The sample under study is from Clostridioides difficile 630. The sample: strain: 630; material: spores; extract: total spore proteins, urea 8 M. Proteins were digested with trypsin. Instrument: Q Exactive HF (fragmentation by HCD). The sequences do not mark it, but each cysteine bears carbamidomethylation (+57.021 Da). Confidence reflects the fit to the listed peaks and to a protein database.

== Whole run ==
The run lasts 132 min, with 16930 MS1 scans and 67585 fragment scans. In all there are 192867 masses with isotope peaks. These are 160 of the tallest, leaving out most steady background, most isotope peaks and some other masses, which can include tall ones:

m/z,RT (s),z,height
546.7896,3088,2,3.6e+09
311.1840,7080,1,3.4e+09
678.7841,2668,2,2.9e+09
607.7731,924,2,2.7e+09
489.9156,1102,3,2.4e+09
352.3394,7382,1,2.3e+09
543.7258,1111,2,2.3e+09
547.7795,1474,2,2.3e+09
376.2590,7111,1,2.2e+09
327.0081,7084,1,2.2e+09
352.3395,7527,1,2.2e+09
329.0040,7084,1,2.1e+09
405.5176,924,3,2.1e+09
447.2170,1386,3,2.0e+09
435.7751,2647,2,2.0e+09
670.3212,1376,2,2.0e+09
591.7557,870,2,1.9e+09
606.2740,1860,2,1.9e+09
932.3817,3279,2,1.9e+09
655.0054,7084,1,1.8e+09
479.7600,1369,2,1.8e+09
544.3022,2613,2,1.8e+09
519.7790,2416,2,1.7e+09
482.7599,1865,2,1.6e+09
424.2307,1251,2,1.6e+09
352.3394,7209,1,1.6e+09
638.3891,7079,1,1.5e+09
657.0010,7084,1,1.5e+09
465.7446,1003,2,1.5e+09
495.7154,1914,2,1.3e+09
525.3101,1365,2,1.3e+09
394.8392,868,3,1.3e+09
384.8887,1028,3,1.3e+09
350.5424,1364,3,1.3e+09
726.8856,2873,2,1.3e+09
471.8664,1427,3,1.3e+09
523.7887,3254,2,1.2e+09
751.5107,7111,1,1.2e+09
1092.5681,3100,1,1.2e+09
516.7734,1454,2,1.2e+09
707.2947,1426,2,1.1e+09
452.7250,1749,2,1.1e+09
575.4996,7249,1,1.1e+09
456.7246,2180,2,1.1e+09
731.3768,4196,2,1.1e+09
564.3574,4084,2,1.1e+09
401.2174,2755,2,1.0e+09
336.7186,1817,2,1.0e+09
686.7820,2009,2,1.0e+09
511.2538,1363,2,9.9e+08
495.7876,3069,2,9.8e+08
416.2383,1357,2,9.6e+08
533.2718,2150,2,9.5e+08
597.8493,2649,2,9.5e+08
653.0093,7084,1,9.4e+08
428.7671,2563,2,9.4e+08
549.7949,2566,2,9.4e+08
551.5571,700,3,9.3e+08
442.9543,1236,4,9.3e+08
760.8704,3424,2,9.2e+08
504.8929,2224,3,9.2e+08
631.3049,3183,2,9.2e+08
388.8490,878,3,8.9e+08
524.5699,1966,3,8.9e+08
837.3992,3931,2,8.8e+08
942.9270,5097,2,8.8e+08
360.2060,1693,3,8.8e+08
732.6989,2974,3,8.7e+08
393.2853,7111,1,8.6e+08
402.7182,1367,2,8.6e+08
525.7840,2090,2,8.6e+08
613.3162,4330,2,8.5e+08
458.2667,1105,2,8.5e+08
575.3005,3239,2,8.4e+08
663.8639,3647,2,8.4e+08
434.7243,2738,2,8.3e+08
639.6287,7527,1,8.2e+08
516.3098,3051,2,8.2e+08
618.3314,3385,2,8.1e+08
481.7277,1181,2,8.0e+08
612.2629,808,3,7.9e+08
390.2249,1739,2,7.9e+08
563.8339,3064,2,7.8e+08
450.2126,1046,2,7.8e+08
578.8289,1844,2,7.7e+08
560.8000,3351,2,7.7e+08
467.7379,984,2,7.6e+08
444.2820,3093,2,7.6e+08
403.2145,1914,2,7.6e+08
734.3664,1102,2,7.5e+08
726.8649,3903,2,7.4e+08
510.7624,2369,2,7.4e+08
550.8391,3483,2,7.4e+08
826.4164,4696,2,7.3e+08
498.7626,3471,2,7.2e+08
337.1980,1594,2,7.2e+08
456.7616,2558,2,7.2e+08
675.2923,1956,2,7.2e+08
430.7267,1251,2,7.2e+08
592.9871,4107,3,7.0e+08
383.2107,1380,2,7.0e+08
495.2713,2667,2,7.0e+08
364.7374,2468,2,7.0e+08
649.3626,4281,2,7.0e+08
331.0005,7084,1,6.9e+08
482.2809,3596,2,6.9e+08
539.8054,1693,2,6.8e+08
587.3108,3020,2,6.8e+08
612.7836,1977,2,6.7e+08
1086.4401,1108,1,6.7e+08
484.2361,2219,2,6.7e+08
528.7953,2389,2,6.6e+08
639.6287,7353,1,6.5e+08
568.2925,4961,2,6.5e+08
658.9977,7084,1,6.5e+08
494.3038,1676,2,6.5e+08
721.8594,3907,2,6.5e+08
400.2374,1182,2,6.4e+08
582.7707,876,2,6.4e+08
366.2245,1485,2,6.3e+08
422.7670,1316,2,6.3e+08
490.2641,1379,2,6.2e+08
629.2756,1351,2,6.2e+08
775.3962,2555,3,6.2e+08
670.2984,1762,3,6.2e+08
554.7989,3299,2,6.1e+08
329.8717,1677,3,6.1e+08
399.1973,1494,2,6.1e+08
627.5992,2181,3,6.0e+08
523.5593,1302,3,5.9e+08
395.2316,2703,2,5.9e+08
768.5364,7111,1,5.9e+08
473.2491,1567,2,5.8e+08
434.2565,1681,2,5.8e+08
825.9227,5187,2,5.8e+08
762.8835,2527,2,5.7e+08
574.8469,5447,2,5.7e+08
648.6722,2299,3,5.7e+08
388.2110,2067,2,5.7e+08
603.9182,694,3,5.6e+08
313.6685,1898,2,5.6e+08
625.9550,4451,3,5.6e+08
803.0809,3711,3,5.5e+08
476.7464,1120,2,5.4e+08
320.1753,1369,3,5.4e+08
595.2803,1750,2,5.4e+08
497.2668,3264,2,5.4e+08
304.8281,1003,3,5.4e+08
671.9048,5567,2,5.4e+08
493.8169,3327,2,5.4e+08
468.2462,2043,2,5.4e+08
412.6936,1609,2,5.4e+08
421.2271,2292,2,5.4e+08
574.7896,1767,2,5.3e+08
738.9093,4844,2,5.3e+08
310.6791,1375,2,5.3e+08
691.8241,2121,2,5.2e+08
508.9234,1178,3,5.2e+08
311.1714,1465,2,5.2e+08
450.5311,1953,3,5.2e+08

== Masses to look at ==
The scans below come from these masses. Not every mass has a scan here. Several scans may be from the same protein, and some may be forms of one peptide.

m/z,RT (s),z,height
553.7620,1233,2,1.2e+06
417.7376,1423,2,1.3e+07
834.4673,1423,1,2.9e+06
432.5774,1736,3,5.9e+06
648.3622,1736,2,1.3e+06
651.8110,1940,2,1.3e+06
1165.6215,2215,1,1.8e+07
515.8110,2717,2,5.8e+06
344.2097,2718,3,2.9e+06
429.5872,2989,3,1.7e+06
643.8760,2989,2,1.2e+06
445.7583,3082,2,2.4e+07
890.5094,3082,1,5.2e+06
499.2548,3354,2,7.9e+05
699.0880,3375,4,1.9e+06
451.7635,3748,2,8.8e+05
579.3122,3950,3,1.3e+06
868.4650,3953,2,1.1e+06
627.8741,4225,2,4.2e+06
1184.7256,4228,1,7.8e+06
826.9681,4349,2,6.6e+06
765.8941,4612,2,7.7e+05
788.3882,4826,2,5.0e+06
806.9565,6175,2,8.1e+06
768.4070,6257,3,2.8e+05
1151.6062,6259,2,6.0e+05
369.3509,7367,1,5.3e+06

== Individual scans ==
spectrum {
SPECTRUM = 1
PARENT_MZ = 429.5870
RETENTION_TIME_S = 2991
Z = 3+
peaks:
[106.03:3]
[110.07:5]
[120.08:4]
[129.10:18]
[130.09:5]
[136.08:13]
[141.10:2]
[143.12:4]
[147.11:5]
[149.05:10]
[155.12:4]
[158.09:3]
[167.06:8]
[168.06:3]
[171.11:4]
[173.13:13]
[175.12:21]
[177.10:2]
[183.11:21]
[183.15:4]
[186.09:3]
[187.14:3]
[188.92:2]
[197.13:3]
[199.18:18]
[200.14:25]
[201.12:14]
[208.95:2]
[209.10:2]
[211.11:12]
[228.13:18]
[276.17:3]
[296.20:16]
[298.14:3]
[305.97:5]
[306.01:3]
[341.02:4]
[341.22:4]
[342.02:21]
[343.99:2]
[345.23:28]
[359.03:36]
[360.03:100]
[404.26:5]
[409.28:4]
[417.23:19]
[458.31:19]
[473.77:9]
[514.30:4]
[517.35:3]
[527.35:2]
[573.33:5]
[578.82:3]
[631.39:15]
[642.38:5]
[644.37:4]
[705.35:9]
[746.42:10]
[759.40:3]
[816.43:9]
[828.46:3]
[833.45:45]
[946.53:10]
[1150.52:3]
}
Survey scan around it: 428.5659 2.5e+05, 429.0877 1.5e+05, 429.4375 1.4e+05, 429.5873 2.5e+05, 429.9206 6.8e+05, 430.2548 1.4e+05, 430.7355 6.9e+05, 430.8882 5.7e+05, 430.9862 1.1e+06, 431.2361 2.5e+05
Leading candidate: LNLISDNLTRK
Confidence in the match: 0.99
From: Heat-inducible transcription repressor HrcA (hrcA, Q182F0)
Peak identities:
* 147.11 = y1
* 404.26 = y3
* 517.35 = y4
* 631.39 = y5
* 746.42 = y6
* 833.45 = y7
* 417.23 = y7 2+
* 946.53 = y8
* 473.77 = y8 2+
* 228.13 = b2
* 341.22 = b3
* 129.10 = y1-H2O
* 130.09 = y1-NH3
* 816.43 = y7-NH3
* 578.82 = y10-NH3 2+
* 211.11 = b2-NH3
* 200.14 = a2

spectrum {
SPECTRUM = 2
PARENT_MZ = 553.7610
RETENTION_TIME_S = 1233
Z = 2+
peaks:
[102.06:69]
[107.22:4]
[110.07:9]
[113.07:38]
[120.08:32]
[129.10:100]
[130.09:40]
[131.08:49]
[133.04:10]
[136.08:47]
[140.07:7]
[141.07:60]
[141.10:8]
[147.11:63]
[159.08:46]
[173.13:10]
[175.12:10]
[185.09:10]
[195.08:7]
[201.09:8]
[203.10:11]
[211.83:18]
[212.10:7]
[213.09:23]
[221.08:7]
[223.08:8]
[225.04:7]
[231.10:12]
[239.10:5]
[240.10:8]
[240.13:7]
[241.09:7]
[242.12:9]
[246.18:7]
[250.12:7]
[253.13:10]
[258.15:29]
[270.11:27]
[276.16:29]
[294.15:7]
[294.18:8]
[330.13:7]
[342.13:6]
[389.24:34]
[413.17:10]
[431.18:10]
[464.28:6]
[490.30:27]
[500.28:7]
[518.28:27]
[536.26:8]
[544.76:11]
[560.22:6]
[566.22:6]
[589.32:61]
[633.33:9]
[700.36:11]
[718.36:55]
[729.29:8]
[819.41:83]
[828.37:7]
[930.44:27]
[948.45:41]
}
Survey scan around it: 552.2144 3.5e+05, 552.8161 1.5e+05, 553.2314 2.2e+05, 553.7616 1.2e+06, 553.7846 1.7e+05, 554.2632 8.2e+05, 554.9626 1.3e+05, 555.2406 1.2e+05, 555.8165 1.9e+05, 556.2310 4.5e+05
Leading candidate: GTETEAEIEK
Confidence in the match: 0.90
From: Guanylate kinase (gmk, Q182S8)
Peak identities:
* 147.11 = y1
* 276.16 = y2
* 389.24 = y3
* 518.28 = y4
* 589.32 = y5
* 718.36 = y6
* 819.41 = y7
* 948.45 = y8
* 159.08 = b2
* 129.10 = y1-H2O
* 130.09 = y1-NH3
* 258.15 = y2-H2O
* 500.28 = y4-H2O
* 930.44 = y8-H2O
* 141.07 = b2-H2O
* 270.11 = b3-H2O
* 131.08 = a2
* 544.76 = precursor-H2O 2+
* 201.09 = internal-EA
* 203.10 = internal-TE-CO
* 213.09 = internal-TE-H2O
* 231.10 = internal-TE
* 330.13 = internal-EAE
* 431.18 = internal-ETEA
* 102.06 = immonium E

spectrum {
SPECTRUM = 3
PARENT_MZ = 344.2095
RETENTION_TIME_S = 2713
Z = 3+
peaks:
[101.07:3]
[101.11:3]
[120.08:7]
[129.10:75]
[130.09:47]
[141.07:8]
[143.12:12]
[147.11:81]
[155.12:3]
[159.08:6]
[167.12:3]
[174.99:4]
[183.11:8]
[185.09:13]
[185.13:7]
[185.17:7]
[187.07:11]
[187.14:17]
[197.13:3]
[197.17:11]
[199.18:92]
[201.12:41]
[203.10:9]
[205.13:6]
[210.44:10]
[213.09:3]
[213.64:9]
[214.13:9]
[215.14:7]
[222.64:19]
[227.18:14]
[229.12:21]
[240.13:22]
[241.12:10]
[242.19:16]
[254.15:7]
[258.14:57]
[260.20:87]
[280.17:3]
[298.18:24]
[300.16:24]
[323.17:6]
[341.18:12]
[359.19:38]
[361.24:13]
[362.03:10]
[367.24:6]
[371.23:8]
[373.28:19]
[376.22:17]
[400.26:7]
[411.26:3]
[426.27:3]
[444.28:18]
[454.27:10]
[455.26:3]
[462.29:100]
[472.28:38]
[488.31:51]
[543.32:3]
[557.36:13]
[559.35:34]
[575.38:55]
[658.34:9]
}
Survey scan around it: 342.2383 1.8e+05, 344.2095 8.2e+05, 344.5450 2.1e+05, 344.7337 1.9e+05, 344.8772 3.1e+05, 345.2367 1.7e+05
Leading candidate: KETIADIIK
Confidence in the match: 0.99
From: Heat-inducible transcription repressor HrcA (hrcA, Q182F0)
Peak identities:
* 147.11 = y1
* 260.20 = y2
* 373.28 = y3
* 187.14 = y3 2+
* 488.31 = y4
* 559.35 = y5
* 258.14 = b2
* 359.19 = b3
* 472.28 = b4
* 543.32 = b5
* 658.34 = b6
* 129.10 = y1-H2O
* 130.09 = y1-NH3
* 242.19 = y2-H2O
* 240.13 = b2-H2O
* 241.12 = b2-NH3
* 341.18 = b3-H2O
* 454.27 = b4-H2O
* 101.11 = a1
* 444.28 = a4
* 159.08 = internal-AD-CO
* 185.13 = internal-IA
* 187.07 = internal-AD
* 197.13 = internal-TI-H2O
* 199.18 = internal-II-CO
* 201.12 = internal-DI-CO
* 215.14 = internal-TI
* 227.18 = internal-II
* 229.12 = internal-DI
* 300.16 = internal-IAD

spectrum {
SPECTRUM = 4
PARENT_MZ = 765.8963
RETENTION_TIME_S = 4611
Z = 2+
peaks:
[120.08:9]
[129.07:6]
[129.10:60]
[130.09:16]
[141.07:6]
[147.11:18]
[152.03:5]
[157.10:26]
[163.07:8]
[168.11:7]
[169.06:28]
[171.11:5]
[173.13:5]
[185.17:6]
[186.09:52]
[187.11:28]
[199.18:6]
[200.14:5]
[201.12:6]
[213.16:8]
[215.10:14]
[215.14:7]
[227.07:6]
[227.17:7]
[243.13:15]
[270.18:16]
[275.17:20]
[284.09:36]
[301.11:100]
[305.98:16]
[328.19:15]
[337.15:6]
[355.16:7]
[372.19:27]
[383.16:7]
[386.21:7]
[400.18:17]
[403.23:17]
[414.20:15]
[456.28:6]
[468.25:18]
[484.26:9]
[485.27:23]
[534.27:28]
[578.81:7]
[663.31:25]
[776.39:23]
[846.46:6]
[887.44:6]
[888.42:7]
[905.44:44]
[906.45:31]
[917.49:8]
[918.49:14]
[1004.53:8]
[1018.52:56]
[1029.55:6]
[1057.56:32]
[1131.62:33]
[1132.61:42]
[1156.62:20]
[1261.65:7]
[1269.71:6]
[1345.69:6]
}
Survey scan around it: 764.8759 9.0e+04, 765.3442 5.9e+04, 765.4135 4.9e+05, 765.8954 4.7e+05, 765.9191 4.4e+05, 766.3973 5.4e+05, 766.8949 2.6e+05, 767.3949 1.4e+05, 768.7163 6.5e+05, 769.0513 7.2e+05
Leading candidate: GQDVLLEIEMQGAK
Confidence in the match: 0.99
From: Guanylate kinase (gmk, Q182S8)
Peak identities:
* 147.11 = y1
* 275.17 = y3
* 403.23 = y4
* 534.27 = y5
* 663.31 = y6
* 776.39 = y7
* 905.44 = y8
* 1018.52 = y9
* 1131.62 = y10
* 1345.69 = y12
* 186.09 = b2
* 301.11 = b3
* 400.18 = b4
* 129.10 = y1-H2O
* 130.09 = y1-NH3
* 200.14 = y2-H2O
* 201.12 = y2-NH3
* 386.21 = y4-NH3
* 887.44 = y8-H2O
* 888.42 = y8-NH3
* 169.06 = b2-NH3
* 284.09 = b3-NH3
* 383.16 = b4-NH3
* 372.19 = a4
* 129.07 = internal-GA
* 185.17 = internal-VL-CO
* 187.11 = internal-DV-CO
* 199.18 = internal-LL-CO
* 213.16 = internal-VL
* 215.10 = internal-DV
* 215.14 = internal-LE-CO
* 227.17 = internal-LL
* 243.13 = internal-LE
* 328.19 = internal-DVL
* 1132.61 = y10 13C

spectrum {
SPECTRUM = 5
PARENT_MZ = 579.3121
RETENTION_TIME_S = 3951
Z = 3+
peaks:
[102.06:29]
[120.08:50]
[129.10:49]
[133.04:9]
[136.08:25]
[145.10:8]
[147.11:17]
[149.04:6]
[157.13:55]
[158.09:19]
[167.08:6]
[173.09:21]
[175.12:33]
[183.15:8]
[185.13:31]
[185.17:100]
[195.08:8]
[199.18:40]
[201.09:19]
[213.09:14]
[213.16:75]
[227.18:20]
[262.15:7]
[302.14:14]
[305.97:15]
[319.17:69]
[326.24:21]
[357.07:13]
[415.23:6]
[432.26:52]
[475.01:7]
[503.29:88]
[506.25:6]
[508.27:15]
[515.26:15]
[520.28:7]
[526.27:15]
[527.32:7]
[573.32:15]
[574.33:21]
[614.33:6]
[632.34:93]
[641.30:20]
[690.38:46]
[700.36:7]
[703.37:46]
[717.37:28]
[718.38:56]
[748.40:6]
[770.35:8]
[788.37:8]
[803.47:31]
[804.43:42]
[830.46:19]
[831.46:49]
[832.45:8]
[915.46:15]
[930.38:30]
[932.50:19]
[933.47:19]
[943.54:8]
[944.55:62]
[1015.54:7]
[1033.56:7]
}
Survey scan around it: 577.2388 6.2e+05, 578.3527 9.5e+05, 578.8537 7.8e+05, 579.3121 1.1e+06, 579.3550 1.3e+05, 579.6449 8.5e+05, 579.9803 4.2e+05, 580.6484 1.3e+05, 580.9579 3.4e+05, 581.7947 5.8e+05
Leading candidate: AIVKDYIETAEAIGSR
Confidence in the match: 0.99
From: Heat-inducible transcription repressor HrcA (hrcA, Q182F0)
Peak identities:
* 175.12 = y1
* 262.15 = y2
* 319.17 = y3
* 432.26 = y4
* 503.29 = y5
* 632.34 = y6
* 703.37 = y7
* 804.43 = y8
* 933.47 = y9
* 185.13 = b2
* 527.32 = b5
* 690.38 = b6
* 803.47 = b7
* 932.50 = b8
* 1033.56 = b9
* 158.09 = y1-NH3
* 302.14 = y3-NH3
* 415.23 = y4-NH3
* 614.33 = y6-H2O
* 915.46 = y9-H2O
* 1015.54 = b9-H2O
* 508.27 = b9-H2O 2+
* 157.13 = a2
* 145.10 = internal-TA-CO
* 173.09 = internal-TA
* 185.17 = internal-IV-CO
* 201.09 = internal-AE
* 213.16 = internal-IV
* 520.28 = internal-KDYI
* 102.06 = immonium E
* 136.08 = immonium Y

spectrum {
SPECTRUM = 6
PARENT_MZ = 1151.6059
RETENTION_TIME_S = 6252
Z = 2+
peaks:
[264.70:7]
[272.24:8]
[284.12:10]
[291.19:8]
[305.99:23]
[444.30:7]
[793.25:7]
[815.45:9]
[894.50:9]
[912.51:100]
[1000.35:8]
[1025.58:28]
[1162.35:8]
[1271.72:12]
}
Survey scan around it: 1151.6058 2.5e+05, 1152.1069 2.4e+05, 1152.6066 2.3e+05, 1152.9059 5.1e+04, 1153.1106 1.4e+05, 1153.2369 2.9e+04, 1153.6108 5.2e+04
Leading candidate: EVCPEGVFIFVLPPSLEELK
Confidence in the match: 0.60
Runners-up: other, probability 0.40
From: Guanylate kinase (gmk, Q182S8), if the peptide is right
Peak identities:
* 815.45 = y7
* 912.51 = y8
* 1025.58 = y9
* 1271.72 = y11
* 894.50 = y8-H2O
* 284.12 = internal-PEG

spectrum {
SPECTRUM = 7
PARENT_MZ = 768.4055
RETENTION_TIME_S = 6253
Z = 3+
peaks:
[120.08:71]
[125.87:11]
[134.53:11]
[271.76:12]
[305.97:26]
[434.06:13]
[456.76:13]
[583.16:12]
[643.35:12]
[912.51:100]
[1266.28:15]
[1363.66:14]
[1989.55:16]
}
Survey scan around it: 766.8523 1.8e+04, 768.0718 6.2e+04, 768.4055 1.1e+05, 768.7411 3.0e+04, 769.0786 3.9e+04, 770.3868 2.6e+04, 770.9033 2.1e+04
Leading candidate: EVCPEGVFIFVLPPSLEELK with an M+1 precursor
Confidence in the match: 0.60
Runners-up: other, probability 0.40
From: Guanylate kinase (gmk, Q182S8), if the peptide is right
Peak identities:
* 912.51 = y8
* 456.76 = y8 2+
* 643.35 = internal-PEGVFI
* 120.08 = immonium F

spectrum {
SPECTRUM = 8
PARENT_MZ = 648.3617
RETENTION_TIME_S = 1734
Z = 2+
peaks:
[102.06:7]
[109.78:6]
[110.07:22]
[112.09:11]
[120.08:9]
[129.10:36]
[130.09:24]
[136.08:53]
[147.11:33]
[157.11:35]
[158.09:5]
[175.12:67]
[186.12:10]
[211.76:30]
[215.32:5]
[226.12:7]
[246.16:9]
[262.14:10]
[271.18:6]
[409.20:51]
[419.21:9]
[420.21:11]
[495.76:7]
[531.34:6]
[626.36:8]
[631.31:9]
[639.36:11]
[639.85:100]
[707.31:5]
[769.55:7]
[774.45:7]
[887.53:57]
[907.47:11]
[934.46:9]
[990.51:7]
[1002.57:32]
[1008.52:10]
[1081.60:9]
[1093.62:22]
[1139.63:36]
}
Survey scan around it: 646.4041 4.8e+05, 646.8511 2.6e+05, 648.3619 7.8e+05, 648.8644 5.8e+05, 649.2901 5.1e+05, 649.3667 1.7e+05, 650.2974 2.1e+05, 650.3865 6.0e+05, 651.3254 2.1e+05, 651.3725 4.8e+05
Leading candidate: RHDLGVSAATIR
Confidence in the match: 0.99
From: Heat-inducible transcription repressor HrcA (hrcA, Q182F0)
Peak identities:
* 175.12 = y1
* 774.45 = y8
* 887.53 = y9
* 1002.57 = y10
* 1139.63 = y11
* 409.20 = b3
* 907.47 = b9
* 1008.52 = b10
* 157.11 = y1-H2O
* 158.09 = y1-NH3
* 271.18 = y2-NH3
* 990.51 = b10-H2O
* 495.76 = b10-H2O 2+
* 639.36 = precursor-H2O 2+
* 639.85 = precursor-NH3 2+
* 110.07 = immonium H
* 112.09 = immonium R-NH3

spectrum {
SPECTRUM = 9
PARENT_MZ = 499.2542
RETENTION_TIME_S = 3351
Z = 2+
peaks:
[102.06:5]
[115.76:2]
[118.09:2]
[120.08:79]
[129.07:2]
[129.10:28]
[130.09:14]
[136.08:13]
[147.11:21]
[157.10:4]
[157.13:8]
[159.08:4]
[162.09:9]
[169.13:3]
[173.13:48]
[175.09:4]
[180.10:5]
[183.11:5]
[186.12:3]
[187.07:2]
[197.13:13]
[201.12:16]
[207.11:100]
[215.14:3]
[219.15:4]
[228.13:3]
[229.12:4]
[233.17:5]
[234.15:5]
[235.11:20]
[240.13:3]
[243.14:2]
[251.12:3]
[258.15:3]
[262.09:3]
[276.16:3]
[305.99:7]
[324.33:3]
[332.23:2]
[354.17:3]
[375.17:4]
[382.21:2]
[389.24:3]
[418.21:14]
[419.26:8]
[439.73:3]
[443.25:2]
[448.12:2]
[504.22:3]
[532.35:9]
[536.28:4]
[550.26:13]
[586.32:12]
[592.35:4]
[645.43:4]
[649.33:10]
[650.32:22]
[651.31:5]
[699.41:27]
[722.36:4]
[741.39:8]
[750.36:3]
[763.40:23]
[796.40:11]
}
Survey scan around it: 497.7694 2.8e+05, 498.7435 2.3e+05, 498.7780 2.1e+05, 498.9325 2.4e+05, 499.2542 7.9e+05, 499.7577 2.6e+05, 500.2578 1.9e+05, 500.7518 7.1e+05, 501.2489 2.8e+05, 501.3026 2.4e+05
Leading candidate: SFLNM[+15.9949]LEK
Confidence in the match: 0.90
From: Heat-inducible transcription repressor HrcA (hrcA, Q182F0)
Peak identities:
* 147.11 = y1
* 276.16 = y2
* 389.24 = y3
* 536.28 = y4
* 650.32 = y5
* 763.40 = y6
* 382.21 = y6 2+
* 235.11 = b2
* 722.36 = b6
* 129.10 = y1-H2O
* 130.09 = y1-NH3
* 258.15 = y2-H2O
* 586.32 = y5-CH4SO
* 699.41 = y6-CH4SO
* 207.11 = a2
* 215.14 = internal-LE-CO
* 228.13 = internal-LN
* 243.14 = internal-LE
* 262.09 = internal-NM[+15.9949]
* 375.17 = internal-LNM[+15.9949]
* 102.06 = immonium E
* 120.08 = immonium F

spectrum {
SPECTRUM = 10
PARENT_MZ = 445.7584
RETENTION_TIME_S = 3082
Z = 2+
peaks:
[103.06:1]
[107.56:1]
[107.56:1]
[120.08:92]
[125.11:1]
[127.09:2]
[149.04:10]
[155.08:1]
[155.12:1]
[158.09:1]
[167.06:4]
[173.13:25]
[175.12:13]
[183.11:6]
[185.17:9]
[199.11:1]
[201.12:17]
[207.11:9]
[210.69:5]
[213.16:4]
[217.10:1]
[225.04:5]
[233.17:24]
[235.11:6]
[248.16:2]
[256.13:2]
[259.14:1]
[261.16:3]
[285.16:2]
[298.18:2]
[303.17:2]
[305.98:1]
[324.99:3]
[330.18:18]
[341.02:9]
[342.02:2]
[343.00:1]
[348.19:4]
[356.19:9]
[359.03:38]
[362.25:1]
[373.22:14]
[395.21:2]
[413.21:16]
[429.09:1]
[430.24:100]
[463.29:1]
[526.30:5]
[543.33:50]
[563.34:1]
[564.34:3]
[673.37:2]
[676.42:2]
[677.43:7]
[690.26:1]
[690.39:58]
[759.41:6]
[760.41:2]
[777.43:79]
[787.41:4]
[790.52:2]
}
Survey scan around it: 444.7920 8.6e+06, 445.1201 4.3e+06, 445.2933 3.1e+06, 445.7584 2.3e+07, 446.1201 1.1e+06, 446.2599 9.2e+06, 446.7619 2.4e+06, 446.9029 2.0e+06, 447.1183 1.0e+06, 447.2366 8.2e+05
Leading candidate: ISFIGPTR
Confidence in the match: 0.99
From: Heat-inducible transcription repressor HrcA (hrcA, Q182F0)
Peak identities:
* 175.12 = y1
* 373.22 = y3
* 430.24 = y4
* 543.33 = y5
* 690.39 = y6
* 777.43 = y7
* 201.12 = b2
* 348.19 = b3
* 158.09 = y1-NH3
* 259.14 = y2-NH3
* 356.19 = y3-NH3
* 413.21 = y4-NH3
* 207.11 = y4-NH3 2+
* 526.30 = y5-NH3
* 673.37 = y6-NH3
* 759.41 = y7-H2O
* 760.41 = y7-NH3
* 183.11 = b2-H2O
* 330.18 = b3-H2O
* 173.13 = a2
* 127.09 = internal-GP-CO
* 155.08 = internal-GP
* 199.11 = internal-PT
* 217.10 = internal-SF-H2O
* 233.17 = internal-FI-CO
* 235.11 = internal-SF
* 256.13 = internal-GPT
* 261.16 = internal-FI
* 120.08 = immonium F

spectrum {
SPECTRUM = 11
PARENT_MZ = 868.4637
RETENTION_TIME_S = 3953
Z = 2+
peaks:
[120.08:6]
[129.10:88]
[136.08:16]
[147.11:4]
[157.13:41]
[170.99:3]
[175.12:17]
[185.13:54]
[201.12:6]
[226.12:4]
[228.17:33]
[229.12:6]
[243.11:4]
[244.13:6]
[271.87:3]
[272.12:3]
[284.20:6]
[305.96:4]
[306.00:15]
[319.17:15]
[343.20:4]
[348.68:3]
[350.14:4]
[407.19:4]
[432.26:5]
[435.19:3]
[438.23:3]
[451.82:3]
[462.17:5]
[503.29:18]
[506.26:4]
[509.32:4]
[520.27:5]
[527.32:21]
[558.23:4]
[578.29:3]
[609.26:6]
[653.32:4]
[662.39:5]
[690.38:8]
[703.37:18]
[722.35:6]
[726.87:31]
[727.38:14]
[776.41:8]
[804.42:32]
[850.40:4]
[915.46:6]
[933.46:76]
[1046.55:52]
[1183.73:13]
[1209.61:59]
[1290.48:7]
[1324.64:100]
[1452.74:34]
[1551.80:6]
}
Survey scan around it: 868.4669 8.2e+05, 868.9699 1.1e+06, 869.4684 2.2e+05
Same neutral mass as scan 5, at another charge and at about the same time. Shared peaks include that scan's b6, y1, y3, y4, y5, y7, y8 and y9.
Leading candidate: AIVKDYIETAEAIGSR
Confidence in the match: 0.99
From: Heat-inducible transcription repressor HrcA (hrcA, Q182F0)
Peak identities:
* 175.12 = y1
* 319.17 = y3
* 432.26 = y4
* 503.29 = y5
* 703.37 = y7
* 804.42 = y8
* 933.46 = y9
* 1046.55 = y10
* 1209.61 = y11
* 1324.64 = y12
* 1452.74 = y13
* 726.87 = y13 2+
* 1551.80 = y14
* 776.41 = y14 2+
* 185.13 = b2
* 284.20 = b3
* 527.32 = b5
* 690.38 = b6
* 915.46 = y9-H2O
* 157.13 = a2
* 662.39 = a6
* 228.17 = internal-VK
* 244.13 = internal-KD
* 343.20 = internal-VKD
* 407.19 = internal-KDY
* 506.26 = internal-VKDY
* 520.27 = internal-KDYI
* 136.08 = immonium Y

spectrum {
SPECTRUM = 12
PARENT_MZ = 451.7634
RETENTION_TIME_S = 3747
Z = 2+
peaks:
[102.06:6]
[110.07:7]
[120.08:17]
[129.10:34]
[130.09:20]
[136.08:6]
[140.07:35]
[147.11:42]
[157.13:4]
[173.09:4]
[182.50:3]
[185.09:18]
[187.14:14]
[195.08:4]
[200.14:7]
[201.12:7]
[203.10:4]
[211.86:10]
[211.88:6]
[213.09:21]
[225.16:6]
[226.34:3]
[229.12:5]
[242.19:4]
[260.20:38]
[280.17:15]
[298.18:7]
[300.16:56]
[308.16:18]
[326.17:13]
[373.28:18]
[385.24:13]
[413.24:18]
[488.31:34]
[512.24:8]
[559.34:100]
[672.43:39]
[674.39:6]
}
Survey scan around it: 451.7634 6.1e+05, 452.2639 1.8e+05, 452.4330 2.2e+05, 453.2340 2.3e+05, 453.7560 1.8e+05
Relative to scan 3, this peptide measures about 128.09 Da lighter. Recurring here: that scan's y1, y2, y3, y4 and y5.
Leading candidate: ETIADIIK
Confidence in the match: 0.99
From: Heat-inducible transcription repressor HrcA (hrcA, Q182F0)
Peak identities:
* 147.11 = y1
* 260.20 = y2
* 373.28 = y3
* 488.31 = y4
* 559.34 = y5
* 672.43 = y6
* 129.10 = y1-H2O
* 130.09 = y1-NH3
* 242.19 = y2-H2O
* 213.09 = b2-H2O
* 326.17 = b3-H2O
* 512.24 = b5-H2O
* 102.06 = a1
* 203.10 = a2
* 201.12 = internal-DI-CO
* 229.12 = internal-DI
* 300.16 = internal-IAD
* 413.24 = internal-IADI

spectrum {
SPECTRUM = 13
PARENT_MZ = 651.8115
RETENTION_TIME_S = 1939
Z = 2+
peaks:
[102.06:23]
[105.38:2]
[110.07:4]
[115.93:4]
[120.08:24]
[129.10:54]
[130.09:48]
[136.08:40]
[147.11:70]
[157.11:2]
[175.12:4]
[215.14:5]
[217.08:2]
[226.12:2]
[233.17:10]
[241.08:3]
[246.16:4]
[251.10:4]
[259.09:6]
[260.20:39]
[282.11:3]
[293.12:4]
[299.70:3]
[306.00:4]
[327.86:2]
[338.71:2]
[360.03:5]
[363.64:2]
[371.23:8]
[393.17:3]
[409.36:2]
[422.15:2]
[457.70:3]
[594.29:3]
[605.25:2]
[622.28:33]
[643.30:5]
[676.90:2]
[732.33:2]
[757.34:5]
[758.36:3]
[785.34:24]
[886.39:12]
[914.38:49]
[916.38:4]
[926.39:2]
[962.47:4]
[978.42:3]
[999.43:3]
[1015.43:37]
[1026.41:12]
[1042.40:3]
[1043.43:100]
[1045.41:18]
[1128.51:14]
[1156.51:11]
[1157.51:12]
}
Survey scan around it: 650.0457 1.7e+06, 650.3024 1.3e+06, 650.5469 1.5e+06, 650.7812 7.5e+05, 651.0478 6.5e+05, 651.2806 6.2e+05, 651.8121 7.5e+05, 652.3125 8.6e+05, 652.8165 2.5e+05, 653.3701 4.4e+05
Leading candidate: RFSCAYEEIK
Confidence in the match: 0.99
From: Guanylate kinase (gmk, Q182S8)
Peak identities:
* 147.11 = y1
* 260.20 = y2
* 622.28 = b5
* 785.34 = b6
* 393.17 = b6 2+
* 914.38 = b7
* 457.70 = b7 2+
* 1043.43 = b8
* 1156.51 = b9
* 129.10 = y1-H2O
* 130.09 = y1-NH3
* 371.23 = y3-H2O
* 605.25 = b5-NH3
* 757.34 = a6
* 886.39 = a7
* 1015.43 = a8
* 1128.51 = a9
* 643.30 = precursor-NH3 2+
* 241.08 = internal-EE-H2O
* 259.09 = internal-EE
* 293.12 = internal-YE
* 422.15 = internal-YEE
* 102.06 = immonium E
* 120.08 = immonium F
* 136.08 = immonium Y
* 1157.51 = b9 13C

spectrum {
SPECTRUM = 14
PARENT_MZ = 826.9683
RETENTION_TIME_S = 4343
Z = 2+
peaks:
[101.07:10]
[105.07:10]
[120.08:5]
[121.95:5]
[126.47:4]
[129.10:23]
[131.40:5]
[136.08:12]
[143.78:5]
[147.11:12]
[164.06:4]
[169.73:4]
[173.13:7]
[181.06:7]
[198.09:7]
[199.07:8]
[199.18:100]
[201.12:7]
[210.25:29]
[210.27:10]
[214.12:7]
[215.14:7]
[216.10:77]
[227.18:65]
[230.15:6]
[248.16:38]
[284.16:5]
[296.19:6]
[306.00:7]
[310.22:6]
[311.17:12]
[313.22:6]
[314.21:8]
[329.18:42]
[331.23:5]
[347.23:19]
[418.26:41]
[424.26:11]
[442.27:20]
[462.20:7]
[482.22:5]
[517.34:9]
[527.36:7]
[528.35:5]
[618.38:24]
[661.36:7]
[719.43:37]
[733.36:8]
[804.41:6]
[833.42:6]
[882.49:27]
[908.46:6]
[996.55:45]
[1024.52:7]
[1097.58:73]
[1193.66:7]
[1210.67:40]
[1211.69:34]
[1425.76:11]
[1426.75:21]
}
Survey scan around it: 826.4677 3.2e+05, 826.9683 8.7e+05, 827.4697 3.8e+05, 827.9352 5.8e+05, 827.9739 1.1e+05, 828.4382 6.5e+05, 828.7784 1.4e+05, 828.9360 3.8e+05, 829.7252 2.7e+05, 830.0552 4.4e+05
Leading candidate: LLSQLTNYTTVAVTK with an M+1 precursor
Confidence in the match: 0.99
From: Heat-inducible transcription repressor HrcA (hrcA, Q182F0)
Peak identities:
* 147.11 = y1
* 248.16 = y2
* 347.23 = y3
* 418.26 = y4
* 517.34 = y5
* 618.38 = y6
* 719.43 = y7
* 882.49 = y8
* 996.55 = y9
* 1097.58 = y10
* 1210.67 = y11
* 1425.76 = y13
* 227.18 = b2
* 314.21 = b3
* 442.27 = b4
* 129.10 = y1-H2O
* 230.15 = y2-H2O
* 661.36 = y12-NH3 2+
* 296.19 = b3-H2O
* 424.26 = b4-H2O
* 199.18 = a2
* 173.13 = internal-LS-CO
* 198.09 = internal-SQ-H2O
* 201.12 = internal-LS
* 215.14 = internal-LT
* 216.10 = internal-SQ
* 311.17 = internal-LSQ-H2O
* 329.18 = internal-LSQ
* 101.07 = immonium Q
* 136.08 = immonium Y

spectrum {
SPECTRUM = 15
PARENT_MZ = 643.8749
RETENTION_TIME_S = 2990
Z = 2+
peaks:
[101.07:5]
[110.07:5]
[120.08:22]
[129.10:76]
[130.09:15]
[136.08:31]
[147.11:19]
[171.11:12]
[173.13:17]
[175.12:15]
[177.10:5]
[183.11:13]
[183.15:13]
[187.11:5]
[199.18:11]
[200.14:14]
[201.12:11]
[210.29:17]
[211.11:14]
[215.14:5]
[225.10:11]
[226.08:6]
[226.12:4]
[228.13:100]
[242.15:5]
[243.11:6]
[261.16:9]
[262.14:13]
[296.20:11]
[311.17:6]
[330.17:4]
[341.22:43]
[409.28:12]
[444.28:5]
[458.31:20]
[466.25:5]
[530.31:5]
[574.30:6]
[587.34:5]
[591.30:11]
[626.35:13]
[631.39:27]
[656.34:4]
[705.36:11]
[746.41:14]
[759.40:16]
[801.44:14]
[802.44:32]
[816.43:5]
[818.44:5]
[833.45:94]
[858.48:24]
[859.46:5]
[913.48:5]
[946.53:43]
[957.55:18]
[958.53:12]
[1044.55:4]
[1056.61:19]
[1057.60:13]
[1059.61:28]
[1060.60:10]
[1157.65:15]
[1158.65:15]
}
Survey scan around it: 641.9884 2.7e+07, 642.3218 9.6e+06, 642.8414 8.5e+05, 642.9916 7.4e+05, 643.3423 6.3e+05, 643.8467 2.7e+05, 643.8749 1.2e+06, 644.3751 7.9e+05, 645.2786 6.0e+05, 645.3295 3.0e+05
Same neutral mass as scan 1, in a different charge state and at about the same time. Shared peaks include that scan's b2, b3, y1, y5, y6, y7 and y8.
Leading candidate: LNLISDNLTRK
Confidence in the match: 0.99
From: Heat-inducible transcription repressor HrcA (hrcA, Q182F0)
Peak identities:
* 147.11 = y1
* 631.39 = y5
* 746.41 = y6
* 833.45 = y7
* 946.53 = y8
* 1059.61 = y9
* 530.31 = y9 2+
* 587.34 = y10 2+
* 228.13 = b2
* 341.22 = b3
* 129.10 = y1-H2O
* 130.09 = y1-NH3
* 816.43 = y7-NH3
* 211.11 = b2-NH3
* 200.14 = a2
* 173.13 = internal-IS-CO
* 183.11 = internal-IS-H2O
* 201.12 = internal-IS
* 215.14 = internal-LT

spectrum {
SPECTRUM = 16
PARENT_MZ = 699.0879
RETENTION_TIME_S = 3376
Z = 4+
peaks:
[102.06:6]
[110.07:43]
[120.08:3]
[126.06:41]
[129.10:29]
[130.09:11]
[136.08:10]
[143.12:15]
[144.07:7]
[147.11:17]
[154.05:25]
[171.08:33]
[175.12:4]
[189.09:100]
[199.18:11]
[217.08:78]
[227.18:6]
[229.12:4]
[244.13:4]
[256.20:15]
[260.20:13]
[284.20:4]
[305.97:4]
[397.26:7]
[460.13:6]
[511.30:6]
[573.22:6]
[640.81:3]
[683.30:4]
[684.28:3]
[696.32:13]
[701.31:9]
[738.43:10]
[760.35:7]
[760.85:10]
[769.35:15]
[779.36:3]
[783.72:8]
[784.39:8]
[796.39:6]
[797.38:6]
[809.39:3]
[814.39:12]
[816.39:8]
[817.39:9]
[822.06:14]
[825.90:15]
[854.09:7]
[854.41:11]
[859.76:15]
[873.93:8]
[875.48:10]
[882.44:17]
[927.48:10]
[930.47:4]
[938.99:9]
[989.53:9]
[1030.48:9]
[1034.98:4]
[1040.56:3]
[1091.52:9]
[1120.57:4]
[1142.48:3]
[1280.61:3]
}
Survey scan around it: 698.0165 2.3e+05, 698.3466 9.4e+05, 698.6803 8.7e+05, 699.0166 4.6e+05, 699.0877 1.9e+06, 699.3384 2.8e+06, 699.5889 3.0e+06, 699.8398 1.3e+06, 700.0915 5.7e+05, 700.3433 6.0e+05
Leading candidate: SELDDNDKILIEQCMNHNINHIK
Confidence in the match: 0.99
From: Heat-inducible transcription repressor HrcA (hrcA, Q182F0)
Peak identities:
* 147.11 = y1
* 260.20 = y2
* 397.26 = y3
* 511.30 = y4
* 738.43 = y6
* 875.48 = y7
* 989.53 = y8
* 1120.57 = y9
* 1280.61 = y10
* 640.81 = y10 2+
* 769.35 = y12 2+
* 825.90 = y13 2+
* 882.44 = y14 2+
* 938.99 = y15 2+
* 783.72 = y19 3+
* 822.06 = y20 3+
* 859.76 = y21 3+
* 217.08 = b2
* 1030.48 = b9
* 129.10 = y1-H2O
* 130.09 = y1-NH3
* 696.32 = y11-NH3 2+
* 760.35 = y12-H2O 2+
* 760.85 = y12-NH3 2+
* 817.39 = y13-NH3 2+
* 873.93 = y14-NH3 2+
* 930.47 = y15-NH3 2+
* 189.09 = a2
* 199.18 = internal-IL-CO
* 227.18 = internal-IL
* 229.12 = internal-LD
* 244.13 = internal-DK
* 460.13 = internal-DDND
* 102.06 = immonium E
* 110.07 = immonium H

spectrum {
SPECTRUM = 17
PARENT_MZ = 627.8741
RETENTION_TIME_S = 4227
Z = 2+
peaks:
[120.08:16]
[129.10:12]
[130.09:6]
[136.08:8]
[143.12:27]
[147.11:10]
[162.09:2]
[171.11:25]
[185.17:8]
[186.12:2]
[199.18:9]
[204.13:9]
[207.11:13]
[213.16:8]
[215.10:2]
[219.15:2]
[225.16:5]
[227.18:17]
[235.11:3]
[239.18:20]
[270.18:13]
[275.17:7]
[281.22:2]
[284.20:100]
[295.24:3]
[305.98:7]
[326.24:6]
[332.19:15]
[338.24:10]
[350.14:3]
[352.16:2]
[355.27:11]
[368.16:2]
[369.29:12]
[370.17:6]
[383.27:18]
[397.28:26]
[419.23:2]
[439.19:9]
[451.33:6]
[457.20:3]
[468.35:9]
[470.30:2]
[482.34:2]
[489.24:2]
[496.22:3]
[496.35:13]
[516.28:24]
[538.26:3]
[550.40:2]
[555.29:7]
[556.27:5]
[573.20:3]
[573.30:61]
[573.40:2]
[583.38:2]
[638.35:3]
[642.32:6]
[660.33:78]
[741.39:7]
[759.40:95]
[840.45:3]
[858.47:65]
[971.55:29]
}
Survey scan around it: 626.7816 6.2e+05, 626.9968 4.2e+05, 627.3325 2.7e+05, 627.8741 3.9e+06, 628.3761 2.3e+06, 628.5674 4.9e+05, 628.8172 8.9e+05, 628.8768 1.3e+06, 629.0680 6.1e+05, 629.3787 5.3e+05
Leading candidate: GLLLVVSGPSGAGK
Confidence in the match: 0.99
From: Guanylate kinase (gmk, Q182S8)
Peak identities:
* 147.11 = y1
* 204.13 = y2
* 275.17 = y3
* 332.19 = y4
* 419.23 = y5
* 516.28 = y6
* 573.30 = y7
* 660.33 = y8
* 759.40 = y9
* 858.47 = y10
* 971.55 = y11
* 171.11 = b2
* 284.20 = b3
* 397.28 = b4
* 496.35 = b5
* 129.10 = y1-H2O
* 130.09 = y1-NH3
* 186.12 = y2-H2O
* 555.29 = y7-H2O
* 556.27 = y7-NH3
* 642.32 = y8-H2O
* 741.39 = y9-H2O
* 840.45 = y10-H2O
* 143.12 = a2
* 369.29 = a4
* 468.35 = a5
* 185.17 = internal-LV-CO
* 199.18 = internal-LL-CO
* 213.16 = internal-LV
* 227.18 = internal-LL
* 326.24 = internal-LLV
* 370.17 = internal-PSGAG

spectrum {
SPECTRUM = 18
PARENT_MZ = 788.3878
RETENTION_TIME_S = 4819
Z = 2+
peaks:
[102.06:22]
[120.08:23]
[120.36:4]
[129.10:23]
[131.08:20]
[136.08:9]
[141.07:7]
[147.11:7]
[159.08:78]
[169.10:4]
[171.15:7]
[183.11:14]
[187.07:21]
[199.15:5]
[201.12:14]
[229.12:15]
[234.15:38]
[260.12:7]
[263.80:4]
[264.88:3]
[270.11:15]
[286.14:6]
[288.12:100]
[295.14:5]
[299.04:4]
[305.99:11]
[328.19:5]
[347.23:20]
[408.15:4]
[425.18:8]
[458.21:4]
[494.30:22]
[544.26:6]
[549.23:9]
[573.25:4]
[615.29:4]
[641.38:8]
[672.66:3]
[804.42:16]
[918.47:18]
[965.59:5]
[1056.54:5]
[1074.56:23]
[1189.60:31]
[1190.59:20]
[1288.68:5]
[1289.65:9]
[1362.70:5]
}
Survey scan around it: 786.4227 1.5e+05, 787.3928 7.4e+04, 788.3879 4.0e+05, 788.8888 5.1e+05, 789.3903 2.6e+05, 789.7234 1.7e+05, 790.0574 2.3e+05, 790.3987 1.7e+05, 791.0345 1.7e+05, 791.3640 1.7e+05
Leading candidate: TGEVDGVNYFFISK
Confidence in the match: 0.99
From: Guanylate kinase (gmk, Q182S8)
Peak identities:
* 147.11 = y1
* 234.15 = y2
* 347.23 = y3
* 494.30 = y4
* 641.38 = y5
* 804.42 = y6
* 918.47 = y7
* 1074.56 = y9
* 1189.60 = y10
* 159.08 = b2
* 288.12 = b3
* 129.10 = y1-H2O
* 1056.54 = y9-H2O
* 141.07 = b2-H2O
* 270.11 = b3-H2O
* 131.08 = a2
* 260.12 = a3
* 183.11 = internal-IS-H2O
* 187.07 = internal-GE
* 201.12 = internal-IS
* 229.12 = internal-EV
* 286.14 = internal-GEV
* 425.18 = internal-NYF
* 458.21 = internal-YFF
* 102.06 = immonium E
* 120.08 = immonium F
* 136.08 = immonium Y

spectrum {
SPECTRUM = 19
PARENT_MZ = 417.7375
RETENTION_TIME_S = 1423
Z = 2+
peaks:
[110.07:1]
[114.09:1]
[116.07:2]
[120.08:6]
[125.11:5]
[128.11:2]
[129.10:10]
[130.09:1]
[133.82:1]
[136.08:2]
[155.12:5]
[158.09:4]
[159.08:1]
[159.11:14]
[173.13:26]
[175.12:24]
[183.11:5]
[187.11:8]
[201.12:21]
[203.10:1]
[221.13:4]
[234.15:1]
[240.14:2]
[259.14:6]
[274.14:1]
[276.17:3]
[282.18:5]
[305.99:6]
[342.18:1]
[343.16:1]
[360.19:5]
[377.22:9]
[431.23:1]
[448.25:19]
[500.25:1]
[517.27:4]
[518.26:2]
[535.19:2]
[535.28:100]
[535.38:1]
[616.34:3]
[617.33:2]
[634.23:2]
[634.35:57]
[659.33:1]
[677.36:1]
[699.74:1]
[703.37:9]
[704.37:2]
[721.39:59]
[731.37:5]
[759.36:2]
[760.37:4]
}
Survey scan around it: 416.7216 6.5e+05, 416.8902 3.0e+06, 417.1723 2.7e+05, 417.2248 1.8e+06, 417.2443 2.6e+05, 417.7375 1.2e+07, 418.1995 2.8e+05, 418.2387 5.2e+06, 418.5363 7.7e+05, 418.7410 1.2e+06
Leading candidate: LSVSATTR
Confidence in the match: 0.99
From: Guanylate kinase (gmk, Q182S8)
Peak identities:
* 175.12 = y1
* 276.17 = y2
* 377.22 = y3
* 448.25 = y4
* 535.28 = y5
* 634.35 = y6
* 721.39 = y7
* 201.12 = b2
* 158.09 = y1-NH3
* 259.14 = y2-NH3
* 360.19 = y3-NH3
* 431.23 = y4-NH3
* 517.27 = y5-H2O
* 518.26 = y5-NH3
* 616.34 = y6-H2O
* 703.37 = y7-H2O
* 183.11 = b2-H2O
* 282.18 = b3-H2O
* 173.13 = a2
* 159.08 = internal-SA
* 159.11 = internal-SV-CO
* 187.11 = internal-SV
* 203.10 = internal-TT
* 274.14 = internal-SVS

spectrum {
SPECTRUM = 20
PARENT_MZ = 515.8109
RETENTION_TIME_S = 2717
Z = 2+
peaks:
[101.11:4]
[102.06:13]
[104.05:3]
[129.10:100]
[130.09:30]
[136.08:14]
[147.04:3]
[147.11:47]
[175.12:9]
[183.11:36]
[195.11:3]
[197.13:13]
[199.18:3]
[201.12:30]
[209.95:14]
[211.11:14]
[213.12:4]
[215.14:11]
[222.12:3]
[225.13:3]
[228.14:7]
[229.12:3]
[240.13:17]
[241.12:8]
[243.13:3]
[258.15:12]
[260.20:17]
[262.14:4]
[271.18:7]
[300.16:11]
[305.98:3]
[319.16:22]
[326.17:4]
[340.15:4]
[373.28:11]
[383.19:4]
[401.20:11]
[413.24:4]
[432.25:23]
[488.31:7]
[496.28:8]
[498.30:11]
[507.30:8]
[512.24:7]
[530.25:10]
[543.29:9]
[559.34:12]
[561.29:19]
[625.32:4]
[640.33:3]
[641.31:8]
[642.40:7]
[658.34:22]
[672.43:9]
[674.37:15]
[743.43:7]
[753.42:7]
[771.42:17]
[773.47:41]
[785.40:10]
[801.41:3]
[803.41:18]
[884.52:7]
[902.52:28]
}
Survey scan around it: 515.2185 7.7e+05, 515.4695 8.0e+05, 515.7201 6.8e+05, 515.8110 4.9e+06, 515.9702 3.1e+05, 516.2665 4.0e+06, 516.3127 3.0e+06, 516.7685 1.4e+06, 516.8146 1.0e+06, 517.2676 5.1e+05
The same neutral mass as scan 3, at another charge and at about the same time. The peaks in common include scan 3's b2, b6, y1, y2, y3, y4 and y5.
Leading candidate: KETIADIIK
Confidence in the match: 0.99
From: Heat-inducible transcription repressor HrcA (hrcA, Q182F0)
Peak identities:
* 147.11 = y1
* 260.20 = y2
* 373.28 = y3
* 488.31 = y4
* 559.34 = y5
* 672.43 = y6
* 773.47 = y7
* 902.52 = y8
* 258.15 = b2
* 658.34 = b6
* 771.42 = b7
* 884.52 = b8
* 129.10 = y1-H2O
* 130.09 = y1-NH3
* 240.13 = b2-H2O
* 241.12 = b2-NH3
* 640.33 = b6-H2O
* 641.31 = b6-NH3
* 753.42 = b7-H2O
* 101.11 = a1
* 743.43 = a7
* 507.30 = precursor-NH3 2+
* 300.16 = internal-IAD
* 401.20 = internal-TIAD
* 413.24 = internal-IADI
* 102.06 = immonium E
Probably co-isolated: EVEIEIGDK, charge 2, m/z 516.27; its peaks: b2 229.12, y2 262.14, y3 319.16, y4 432.25, y5 561.29, y6 674.37, y7 803.41

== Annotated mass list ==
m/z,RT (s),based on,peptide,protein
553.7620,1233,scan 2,GTETEAEIEK,gmk
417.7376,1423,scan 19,LSVSATTR,gmk
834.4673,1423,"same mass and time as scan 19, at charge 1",LSVSATTR,gmk
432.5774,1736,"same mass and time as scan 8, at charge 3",RHDLGVSAATIR,hrcA
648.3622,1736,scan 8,RHDLGVSAATIR,hrcA
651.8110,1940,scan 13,RFSCAYEEIK,gmk
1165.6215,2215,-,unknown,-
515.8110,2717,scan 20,KETIADIIK,hrcA
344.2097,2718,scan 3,KETIADIIK,hrcA
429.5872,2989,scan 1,LNLISDNLTRK,hrcA
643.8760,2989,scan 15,LNLISDNLTRK,hrcA
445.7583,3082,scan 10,ISFIGPTR,hrcA
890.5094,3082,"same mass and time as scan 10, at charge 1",ISFIGPTR,hrcA
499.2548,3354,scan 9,SFLNM[+15.9949]LEK,hrcA
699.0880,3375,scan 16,SELDDNDKILIEQCMNHNINHIK,hrcA
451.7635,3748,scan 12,ETIADIIK,hrcA
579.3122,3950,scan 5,AIVKDYIETAEAIGSR,hrcA
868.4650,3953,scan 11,AIVKDYIETAEAIGSR,hrcA
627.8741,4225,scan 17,GLLLVVSGPSGAGK,gmk
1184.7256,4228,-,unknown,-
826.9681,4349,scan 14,LLSQLTNYTTVAVTK with an M+1 precursor,hrcA
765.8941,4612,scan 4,GQDVLLEIEMQGAK,gmk
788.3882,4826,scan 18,TGEVDGVNYFFISK,gmk
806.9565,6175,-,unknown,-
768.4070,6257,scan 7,EVCPEGVFIFVLPPSLEELK with an M+1 precursor (uncertain),"gmk, if the peptide is right"
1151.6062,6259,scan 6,EVCPEGVFIFVLPPSLEELK (uncertain),"gmk, if the peptide is right"
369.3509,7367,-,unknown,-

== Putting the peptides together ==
- Scans 1, 3, 5, 8, 9, 10, 11, 12, 14, 15, 16 and 20: 9 peptides of Heat-inducible transcription repressor HrcA (hrcA, Q182F0). These scans cover residues 13-28, 33-44, 83-105, 114-128, 176-186, 254-270 and 312-319 of its 339 residues.
- Scans 2, 4, 13, 17, 18 and 19: 6 peptides of Guanylate kinase (gmk, Q182S8). These scans cover residues 6-19, 35-42, 46-59, 96-109 and 139-158 of its 205 residues. Scans 6 and 7 may belong here too.